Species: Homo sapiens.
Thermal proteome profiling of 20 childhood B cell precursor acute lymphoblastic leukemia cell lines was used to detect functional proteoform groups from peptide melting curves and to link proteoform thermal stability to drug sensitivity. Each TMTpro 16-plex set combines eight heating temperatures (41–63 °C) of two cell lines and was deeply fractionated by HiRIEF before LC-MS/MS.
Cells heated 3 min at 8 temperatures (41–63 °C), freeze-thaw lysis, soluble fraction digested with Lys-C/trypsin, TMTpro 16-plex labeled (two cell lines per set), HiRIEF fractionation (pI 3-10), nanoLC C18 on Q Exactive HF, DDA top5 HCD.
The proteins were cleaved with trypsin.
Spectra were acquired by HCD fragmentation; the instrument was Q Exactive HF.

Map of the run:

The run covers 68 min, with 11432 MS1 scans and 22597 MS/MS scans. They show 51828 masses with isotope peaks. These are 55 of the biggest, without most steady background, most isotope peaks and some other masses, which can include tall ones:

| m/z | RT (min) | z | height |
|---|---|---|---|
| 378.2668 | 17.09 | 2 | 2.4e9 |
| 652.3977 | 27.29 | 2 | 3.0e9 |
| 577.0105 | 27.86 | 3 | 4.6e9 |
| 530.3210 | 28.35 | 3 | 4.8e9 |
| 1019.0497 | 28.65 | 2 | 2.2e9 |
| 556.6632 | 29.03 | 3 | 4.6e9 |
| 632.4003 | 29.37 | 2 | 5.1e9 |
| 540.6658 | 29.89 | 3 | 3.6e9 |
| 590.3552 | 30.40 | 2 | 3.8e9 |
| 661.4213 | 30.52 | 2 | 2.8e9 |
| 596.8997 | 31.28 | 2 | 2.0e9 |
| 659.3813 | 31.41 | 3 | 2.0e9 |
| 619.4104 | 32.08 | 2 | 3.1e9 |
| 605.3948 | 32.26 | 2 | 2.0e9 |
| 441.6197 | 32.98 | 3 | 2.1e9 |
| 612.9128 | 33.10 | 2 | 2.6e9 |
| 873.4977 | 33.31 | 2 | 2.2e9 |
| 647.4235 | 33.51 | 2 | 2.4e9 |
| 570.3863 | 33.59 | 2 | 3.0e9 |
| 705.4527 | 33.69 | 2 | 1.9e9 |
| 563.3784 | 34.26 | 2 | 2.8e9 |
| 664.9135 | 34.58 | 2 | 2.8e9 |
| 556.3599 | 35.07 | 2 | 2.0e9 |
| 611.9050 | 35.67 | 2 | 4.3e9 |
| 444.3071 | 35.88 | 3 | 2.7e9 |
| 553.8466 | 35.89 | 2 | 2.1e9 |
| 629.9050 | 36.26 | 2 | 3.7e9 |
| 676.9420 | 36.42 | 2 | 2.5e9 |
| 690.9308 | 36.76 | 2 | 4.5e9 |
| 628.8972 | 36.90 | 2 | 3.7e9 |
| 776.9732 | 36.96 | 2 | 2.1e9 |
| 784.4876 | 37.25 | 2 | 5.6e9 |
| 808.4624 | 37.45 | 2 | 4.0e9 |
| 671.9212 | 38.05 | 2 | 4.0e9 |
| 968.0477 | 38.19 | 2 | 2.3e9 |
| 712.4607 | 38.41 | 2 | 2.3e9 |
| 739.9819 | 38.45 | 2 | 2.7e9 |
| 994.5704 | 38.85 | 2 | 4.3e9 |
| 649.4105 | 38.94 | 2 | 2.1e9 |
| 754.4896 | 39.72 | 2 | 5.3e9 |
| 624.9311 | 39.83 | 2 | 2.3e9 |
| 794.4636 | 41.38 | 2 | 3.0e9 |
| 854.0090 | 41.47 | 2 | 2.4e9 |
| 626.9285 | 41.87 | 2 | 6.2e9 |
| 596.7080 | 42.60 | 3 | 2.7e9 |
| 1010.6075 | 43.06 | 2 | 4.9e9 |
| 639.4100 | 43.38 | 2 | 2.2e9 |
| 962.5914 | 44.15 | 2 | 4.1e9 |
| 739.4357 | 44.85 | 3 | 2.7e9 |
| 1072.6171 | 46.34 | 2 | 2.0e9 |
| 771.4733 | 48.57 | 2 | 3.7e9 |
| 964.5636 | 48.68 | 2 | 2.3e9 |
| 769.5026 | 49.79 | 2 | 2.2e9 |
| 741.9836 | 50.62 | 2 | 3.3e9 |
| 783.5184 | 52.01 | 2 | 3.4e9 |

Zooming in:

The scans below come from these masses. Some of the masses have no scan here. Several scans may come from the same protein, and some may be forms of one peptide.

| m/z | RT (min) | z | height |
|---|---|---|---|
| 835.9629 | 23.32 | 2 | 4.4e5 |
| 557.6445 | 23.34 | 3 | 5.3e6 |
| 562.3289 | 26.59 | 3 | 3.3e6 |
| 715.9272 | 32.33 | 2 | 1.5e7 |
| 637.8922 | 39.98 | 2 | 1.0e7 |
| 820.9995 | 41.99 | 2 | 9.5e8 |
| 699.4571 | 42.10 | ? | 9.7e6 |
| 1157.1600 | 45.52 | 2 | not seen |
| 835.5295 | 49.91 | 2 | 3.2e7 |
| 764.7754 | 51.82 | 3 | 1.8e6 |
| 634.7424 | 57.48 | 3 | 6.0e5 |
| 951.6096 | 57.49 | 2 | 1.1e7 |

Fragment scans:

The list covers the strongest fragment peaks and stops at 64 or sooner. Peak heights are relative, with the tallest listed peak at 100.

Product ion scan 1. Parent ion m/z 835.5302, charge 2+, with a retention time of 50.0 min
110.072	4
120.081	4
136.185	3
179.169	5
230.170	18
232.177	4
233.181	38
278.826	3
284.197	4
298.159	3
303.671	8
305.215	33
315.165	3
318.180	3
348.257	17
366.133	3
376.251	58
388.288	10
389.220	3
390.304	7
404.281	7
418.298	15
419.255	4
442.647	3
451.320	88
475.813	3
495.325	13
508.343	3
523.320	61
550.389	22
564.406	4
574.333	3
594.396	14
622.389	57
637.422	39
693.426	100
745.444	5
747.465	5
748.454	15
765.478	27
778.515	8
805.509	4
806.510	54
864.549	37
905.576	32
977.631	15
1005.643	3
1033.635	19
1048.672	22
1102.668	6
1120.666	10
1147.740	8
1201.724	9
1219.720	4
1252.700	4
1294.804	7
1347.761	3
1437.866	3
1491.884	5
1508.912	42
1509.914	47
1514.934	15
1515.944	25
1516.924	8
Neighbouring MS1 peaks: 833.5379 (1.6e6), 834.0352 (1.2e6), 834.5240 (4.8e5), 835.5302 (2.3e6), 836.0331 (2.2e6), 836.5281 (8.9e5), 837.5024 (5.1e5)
Peptide: (tmtpro)-AFVAIVQSVK(tmtpro)
How sure: very strong, 99%
Source protein: Annexin A6 (ANXA6, P08133)
Matched peaks: 451.320: y1, 550.389: y2, 637.422: y3, 765.478: y4, 864.549: y5, 977.631: y6, 1048.672: y7, 1147.740: y8, 1294.804: y9, 376.251: b1, 523.320: b2, 622.389: b3, 693.426: b4, 806.510: b5, 905.576: b6, 1033.635: b7, 1120.666: b8, 747.465: y4-18, 748.454: y4-17, 1102.668: b8-18, 1201.724: b9-18, 348.257: a1, 495.325: a2, 594.396: a3, 778.515: a5, 1005.643: a7, 284.197: int VAI, 315.165: int VQS, 318.180: int FVA, 120.081: Imm-F, 305.215: intact tag

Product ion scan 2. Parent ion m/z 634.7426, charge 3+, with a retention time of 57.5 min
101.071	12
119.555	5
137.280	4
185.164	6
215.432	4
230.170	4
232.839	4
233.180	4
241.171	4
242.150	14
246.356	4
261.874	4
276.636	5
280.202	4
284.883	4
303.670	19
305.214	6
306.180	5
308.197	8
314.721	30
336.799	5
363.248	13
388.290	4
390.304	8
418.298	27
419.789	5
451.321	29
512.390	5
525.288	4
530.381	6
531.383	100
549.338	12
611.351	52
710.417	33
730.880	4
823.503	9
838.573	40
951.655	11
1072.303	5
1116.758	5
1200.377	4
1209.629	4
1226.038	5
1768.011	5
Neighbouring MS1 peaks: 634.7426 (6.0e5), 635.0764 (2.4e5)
Peptide: (tmtpro)-LLPPLLQIVC(cam)K(tmtpro)
How sure: very strong, 99%
Source protein: Importin-4 (IPO4, Q8TEX9)
Matched peaks: 451.321: y1, 611.351: y2, 306.180: y2^2, 710.417: y3, 823.503: y4, 418.298: b1, 531.383: b2, 838.573: b5, 951.655: b6, 390.304: a1, 242.150: int LQ, 308.197: int LPP, 549.338: int PPLLQ, 101.071: Imm-Q, 305.214: intact tag

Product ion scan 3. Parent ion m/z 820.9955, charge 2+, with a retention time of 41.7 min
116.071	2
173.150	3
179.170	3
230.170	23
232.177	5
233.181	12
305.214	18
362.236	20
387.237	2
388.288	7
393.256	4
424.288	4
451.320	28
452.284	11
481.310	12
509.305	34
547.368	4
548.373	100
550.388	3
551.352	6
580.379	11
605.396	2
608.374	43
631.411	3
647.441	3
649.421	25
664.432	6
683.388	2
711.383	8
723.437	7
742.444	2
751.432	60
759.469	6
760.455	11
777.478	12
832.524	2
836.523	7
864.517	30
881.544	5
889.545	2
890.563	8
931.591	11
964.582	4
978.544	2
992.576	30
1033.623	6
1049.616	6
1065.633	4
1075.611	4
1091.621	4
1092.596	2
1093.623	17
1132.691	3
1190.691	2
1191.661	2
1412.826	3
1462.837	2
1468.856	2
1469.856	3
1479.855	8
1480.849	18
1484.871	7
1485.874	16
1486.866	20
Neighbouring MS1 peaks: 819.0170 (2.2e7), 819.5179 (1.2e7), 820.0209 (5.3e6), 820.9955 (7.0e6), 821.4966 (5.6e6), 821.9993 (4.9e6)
Peptide: (tmtpro)-GFVE(me)IQTPK(tmtpro)
How sure: strong, 90%
Source protein: Aspartate--tRNA ligase, cytoplasmic (DARS1, P14868)
Matched peaks: 451.320: y1, 548.373: y2, 649.421: y3, 777.478: y4, 890.563: y5, 1033.623: y6, 1132.691: y7, 362.236: b1, 509.305: b2, 608.374: b3, 751.432: b4, 864.517: b5, 992.576: b6, 1093.623: b7, 631.411: y3-18, 759.469: y4-18, 760.455: y4-17, 1075.611: b7-18, 481.310: a2, 580.379: a3, 723.437: a4, 836.523: a5, 964.582: a6, 1065.633: a7, 305.214: intact tag

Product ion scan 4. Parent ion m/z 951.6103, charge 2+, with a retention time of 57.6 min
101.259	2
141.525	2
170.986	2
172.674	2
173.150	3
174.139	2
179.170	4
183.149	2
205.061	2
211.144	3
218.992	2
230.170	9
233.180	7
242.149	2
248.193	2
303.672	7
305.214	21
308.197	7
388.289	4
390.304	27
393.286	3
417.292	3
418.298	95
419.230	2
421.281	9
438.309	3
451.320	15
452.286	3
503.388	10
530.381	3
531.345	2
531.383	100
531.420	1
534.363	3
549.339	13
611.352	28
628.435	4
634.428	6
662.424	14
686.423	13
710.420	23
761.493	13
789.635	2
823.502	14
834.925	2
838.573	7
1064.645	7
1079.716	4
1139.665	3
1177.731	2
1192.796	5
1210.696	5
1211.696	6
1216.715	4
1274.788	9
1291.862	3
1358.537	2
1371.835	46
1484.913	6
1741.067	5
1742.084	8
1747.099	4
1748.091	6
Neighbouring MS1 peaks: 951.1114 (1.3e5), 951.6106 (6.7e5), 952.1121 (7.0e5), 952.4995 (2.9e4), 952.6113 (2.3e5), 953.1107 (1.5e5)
The same neutral mass as scan 2, in a different charge state and at about the same time. The peaks in common include that scan's b1, b2, b5, y1, y2, y3 and y4.
Peptide: (tmtpro)-LLPPLLQIVC(cam)K(tmtpro)
How sure: very strong, 99%
Source protein: Importin-4 (IPO4, Q8TEX9)
Matched peaks: 451.320: y1, 611.352: y2, 710.420: y3, 823.502: y4, 1064.645: y6, 1177.731: y7, 1274.788: y8, 1371.835: y9, 686.423: y9^2, 1484.913: y10, 418.298: b1, 531.383: b2, 628.435: b3, 838.573: b5, 1079.716: b7, 1192.796: b8, 1291.862: b9, 390.304: a1, 503.388: a2, 183.149: int LP-28, 211.144: int LP, 242.149: int LQ, 308.197: int LPP, 421.281: int LPPL, 452.286: int PLLQ, 549.339: int PPLLQ, 662.424: int PPLLQI, 305.214: intact tag

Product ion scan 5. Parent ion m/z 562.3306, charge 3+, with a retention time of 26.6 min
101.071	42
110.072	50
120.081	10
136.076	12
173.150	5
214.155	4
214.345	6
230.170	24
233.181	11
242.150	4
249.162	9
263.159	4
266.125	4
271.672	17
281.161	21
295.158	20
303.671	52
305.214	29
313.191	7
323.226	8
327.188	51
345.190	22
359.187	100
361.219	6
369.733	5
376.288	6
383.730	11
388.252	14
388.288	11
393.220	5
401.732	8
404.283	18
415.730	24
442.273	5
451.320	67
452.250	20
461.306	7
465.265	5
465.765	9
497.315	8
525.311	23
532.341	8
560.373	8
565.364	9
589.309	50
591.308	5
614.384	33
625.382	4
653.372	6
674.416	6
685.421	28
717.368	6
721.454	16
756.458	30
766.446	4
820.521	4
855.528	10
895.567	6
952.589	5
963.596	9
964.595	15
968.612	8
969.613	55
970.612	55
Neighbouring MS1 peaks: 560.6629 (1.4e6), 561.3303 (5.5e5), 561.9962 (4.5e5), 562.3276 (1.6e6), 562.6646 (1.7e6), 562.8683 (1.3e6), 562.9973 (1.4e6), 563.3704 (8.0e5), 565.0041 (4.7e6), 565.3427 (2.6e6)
Peptide: (tmtpro)-M(ox)HQLVAAYK(tmtpro)
How sure: very strong, 99%
Source protein: Annexin A6 (ANXA6, P08133)
Matched peaks: 451.320: y1, 614.384: y2, 685.421: y3, 756.458: y4, 855.528: y5, 968.612: y6, 452.250: b1, 589.309: b2, 295.158: b2^2, 717.368: b3, 359.187: b3^2, 415.730: b4^2, 465.265: b5^2, 525.311: b2-64, 653.372: b3-64, 214.155: int QL-28, 242.150: int QL, 266.125: int HQ, 101.071: Imm-Q, 110.072: Imm-H, 136.076: Imm-Y, 305.214: intact tag

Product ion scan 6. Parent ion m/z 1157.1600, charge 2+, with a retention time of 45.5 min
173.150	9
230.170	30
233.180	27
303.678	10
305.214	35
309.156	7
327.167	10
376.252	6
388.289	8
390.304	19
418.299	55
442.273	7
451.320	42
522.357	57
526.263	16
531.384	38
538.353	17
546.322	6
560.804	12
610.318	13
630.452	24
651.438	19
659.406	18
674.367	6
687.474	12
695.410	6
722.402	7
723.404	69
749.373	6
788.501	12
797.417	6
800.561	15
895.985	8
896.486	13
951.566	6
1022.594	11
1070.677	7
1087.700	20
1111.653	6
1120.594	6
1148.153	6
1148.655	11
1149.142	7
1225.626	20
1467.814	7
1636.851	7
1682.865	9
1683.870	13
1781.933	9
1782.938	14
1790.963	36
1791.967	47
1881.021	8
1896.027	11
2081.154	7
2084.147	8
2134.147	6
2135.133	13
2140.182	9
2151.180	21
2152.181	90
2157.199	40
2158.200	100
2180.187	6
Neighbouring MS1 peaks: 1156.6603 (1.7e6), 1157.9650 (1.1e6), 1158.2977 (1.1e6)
Peptide: (tmtpro)-LIVGLMRPPAYC(cam)DAK(tmtpro) selected as M+1
How sure: very strong, 99%
Source protein: Annexin A6 (ANXA6, P08133)
Matched peaks: 451.320: y1, 522.357: y2, 797.417: y4, 1225.626: y8, 1682.865: y12, 1781.933: y13, 418.299: b1, 531.384: b2, 630.452: b3, 687.474: b4, 800.561: b5, 1087.700: b7, 1790.963: b13, 895.985: b13^2, 1070.677: b7-17, 390.304: a1, 1148.153: p-17^2, 305.214: intact tag, 896.486: b13^2 M+1, 1148.655: p-17^2 M+1, 1683.870: y12 M+1, 1782.938: y13 M+1, 1791.967: b13 M+1

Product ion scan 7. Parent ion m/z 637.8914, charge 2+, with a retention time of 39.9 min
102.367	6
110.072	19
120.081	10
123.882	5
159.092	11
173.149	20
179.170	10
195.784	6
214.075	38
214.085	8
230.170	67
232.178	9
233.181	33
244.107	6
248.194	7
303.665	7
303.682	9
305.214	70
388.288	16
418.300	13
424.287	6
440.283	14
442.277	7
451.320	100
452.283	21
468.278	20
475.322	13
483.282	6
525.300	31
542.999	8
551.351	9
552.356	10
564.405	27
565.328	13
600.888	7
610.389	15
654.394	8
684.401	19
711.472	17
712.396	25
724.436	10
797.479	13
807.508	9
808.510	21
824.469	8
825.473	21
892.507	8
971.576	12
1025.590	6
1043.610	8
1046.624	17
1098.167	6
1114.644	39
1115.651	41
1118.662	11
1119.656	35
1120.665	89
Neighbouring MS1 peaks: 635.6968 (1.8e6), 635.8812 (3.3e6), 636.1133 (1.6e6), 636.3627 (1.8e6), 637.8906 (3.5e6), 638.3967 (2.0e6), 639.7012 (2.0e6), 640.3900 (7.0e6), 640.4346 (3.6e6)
Peptide: not identified

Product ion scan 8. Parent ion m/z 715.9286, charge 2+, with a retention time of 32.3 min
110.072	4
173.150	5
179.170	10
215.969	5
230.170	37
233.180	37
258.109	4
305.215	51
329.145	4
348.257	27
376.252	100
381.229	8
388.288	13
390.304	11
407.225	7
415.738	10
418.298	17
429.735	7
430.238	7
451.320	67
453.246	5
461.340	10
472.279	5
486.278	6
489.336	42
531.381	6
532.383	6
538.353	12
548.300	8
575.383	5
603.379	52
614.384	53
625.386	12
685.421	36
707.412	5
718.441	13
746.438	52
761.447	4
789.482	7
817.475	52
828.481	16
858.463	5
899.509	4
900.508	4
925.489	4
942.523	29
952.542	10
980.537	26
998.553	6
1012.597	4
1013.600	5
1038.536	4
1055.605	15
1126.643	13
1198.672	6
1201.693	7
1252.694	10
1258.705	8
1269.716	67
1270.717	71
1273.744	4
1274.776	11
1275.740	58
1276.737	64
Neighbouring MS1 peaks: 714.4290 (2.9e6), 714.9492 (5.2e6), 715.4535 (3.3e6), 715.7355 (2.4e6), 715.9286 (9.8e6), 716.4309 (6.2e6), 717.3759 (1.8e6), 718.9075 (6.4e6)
Peptide: (tmtpro)-AINE(me)AYK(tmtpro)
How sure: strong, 90%
Source protein: Annexin A6 (ANXA6, P08133)
Matched peaks: 451.320: y1, 614.384: y2, 685.421: y3, 828.481: y4, 942.523: y5, 1055.605: y6, 376.252: b1, 489.336: b2, 603.379: b3, 746.438: b4, 817.475: b5, 980.537: b6, 925.489: y5-17, 348.257: a1, 461.340: a2, 575.383: a3, 718.441: a4, 789.482: a5, 952.542: a6, 707.412: p-17^2, 258.109: int NE(me), 329.145: int NE(me)A, 305.215: intact tag

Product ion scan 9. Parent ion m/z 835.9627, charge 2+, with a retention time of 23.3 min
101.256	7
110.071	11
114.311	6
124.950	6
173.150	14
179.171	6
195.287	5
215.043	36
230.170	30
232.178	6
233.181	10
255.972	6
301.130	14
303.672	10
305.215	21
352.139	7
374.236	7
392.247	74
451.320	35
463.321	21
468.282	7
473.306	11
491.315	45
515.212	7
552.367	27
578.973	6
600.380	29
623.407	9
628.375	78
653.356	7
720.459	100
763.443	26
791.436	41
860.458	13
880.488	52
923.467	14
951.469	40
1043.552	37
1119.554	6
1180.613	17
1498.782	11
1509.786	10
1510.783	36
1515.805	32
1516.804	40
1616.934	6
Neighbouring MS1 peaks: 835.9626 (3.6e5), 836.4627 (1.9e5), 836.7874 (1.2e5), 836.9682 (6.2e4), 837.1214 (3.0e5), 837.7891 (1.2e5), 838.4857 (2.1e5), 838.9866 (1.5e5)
Peptide: (tmtpro)-SVHYC(cam)PATK(tmtpro)
How sure: very strong, 99%
Source protein: DNA replication licensing factor MCM3 (MCM3, P25205)
Matched peaks: 451.320: y1, 552.367: y2, 623.407: y3, 720.459: y4, 880.488: y5, 1043.552: y6, 1180.613: y7, 392.247: b1, 491.315: b2, 628.375: b3, 791.436: b4, 951.469: b5, 1119.554: b7, 473.306: b2-18, 463.321: a2, 600.380: a3, 763.443: a4, 301.130: int HY, 110.071: Imm-H, 305.215: intact tag

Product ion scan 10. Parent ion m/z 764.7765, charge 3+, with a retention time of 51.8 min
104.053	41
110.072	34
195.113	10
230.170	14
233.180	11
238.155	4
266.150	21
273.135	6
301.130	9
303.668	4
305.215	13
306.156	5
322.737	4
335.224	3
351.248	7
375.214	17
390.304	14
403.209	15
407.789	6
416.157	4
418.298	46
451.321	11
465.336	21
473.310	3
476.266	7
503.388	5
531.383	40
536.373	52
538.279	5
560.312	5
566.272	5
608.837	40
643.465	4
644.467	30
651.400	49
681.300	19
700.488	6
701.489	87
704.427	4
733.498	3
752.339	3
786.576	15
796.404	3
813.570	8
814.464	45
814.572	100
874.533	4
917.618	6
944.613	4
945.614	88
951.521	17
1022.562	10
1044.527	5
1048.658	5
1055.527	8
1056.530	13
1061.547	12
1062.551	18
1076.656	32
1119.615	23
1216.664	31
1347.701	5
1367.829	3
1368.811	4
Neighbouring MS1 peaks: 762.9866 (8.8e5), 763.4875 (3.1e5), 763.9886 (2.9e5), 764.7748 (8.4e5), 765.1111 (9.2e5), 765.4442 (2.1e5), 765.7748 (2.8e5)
Peptide: unidentified

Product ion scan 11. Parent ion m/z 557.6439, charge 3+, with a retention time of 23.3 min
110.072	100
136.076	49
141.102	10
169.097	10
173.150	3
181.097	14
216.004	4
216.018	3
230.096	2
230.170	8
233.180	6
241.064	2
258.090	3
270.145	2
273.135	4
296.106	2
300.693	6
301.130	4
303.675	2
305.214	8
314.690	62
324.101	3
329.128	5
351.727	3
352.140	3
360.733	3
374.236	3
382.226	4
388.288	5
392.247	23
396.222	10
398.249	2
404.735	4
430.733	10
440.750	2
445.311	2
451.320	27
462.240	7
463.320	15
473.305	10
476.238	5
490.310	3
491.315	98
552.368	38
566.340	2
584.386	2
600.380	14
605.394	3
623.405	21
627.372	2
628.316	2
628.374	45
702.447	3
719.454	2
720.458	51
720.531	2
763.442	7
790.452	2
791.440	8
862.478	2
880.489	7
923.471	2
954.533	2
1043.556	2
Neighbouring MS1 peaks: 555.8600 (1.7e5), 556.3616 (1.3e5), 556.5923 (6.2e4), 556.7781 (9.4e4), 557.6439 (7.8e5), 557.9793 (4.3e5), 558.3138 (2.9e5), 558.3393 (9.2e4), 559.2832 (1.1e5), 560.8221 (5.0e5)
The same neutral mass as scan 9, at another charge and at about the same time. The peaks in common include that scan's b3, b4, y1, y2, y3, y4, y5 and y6.
Peptide: (tmtpro)-SVHYC(cam)PATK(tmtpro)
How sure: very strong, 99%
Source protein: DNA replication licensing factor MCM3 (MCM3, P25205)
Matched peaks: 451.320: y1, 552.368: y2, 623.405: y3, 720.458: y4, 360.733: y4^2, 880.489: y5, 440.750: y5^2, 1043.556: y6, 392.247: b1, 491.315: b2, 628.374: b3, 314.690: b3^2, 791.440: b4, 396.222: b4^2, 476.238: b5^2, 605.394: y3-18, 702.447: y4-18, 351.727: y4-18^2, 862.478: y5-18, 473.305: b2-18, 463.320: a2, 600.380: a3, 763.442: a4, 141.102: int PA-28, 169.097: int PA, 230.096: int C(cam)P-28, 258.090: int C(cam)P, 270.145: int PAT, 273.135: int HY-28, 296.106: int YC(cam)-28, 301.130: int HY, 324.101: int YC(cam), 329.128: int C(cam)PA, 110.072: Imm-H, 136.076: Imm-Y, 305.214: intact tag

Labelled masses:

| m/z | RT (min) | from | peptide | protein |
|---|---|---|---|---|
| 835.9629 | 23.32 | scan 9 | (tmtpro)-SVHYC(cam)PATK(tmtpro) | MCM3 |
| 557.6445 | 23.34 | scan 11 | (tmtpro)-SVHYC(cam)PATK(tmtpro) | MCM3 |
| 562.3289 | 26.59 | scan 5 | (tmtpro)-M(ox)HQLVAAYK(tmtpro) | ANXA6 |
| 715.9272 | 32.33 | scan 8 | (tmtpro)-AINE(me)AYK(tmtpro) | ANXA6 |
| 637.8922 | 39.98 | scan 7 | unknown | - |
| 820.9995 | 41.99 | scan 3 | (tmtpro)-GFVE(me)IQTPK(tmtpro) | DARS1 |
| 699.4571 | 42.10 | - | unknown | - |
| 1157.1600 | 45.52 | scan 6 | (tmtpro)-LIVGLMRPPAYC(cam)DAK(tmtpro) selected as M+1 | ANXA6 |
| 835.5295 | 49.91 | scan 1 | (tmtpro)-AFVAIVQSVK(tmtpro) | ANXA6 |
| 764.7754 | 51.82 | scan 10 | unknown | - |
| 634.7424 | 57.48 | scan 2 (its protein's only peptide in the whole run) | (tmtpro)-LLPPLLQIVC(cam)K(tmtpro) | IPO4 (rests on one peptide) |
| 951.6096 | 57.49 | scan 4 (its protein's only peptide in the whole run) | (tmtpro)-LLPPLLQIVC(cam)K(tmtpro) | IPO4 (rests on one peptide) |

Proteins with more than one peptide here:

- Scans 1, 5, 6 and 8: 4 peptides of Annexin A6 (ANXA6, P08133). These scans cover residues 85-99, 127-135, 472-478 and 589-598 of its 673 residues.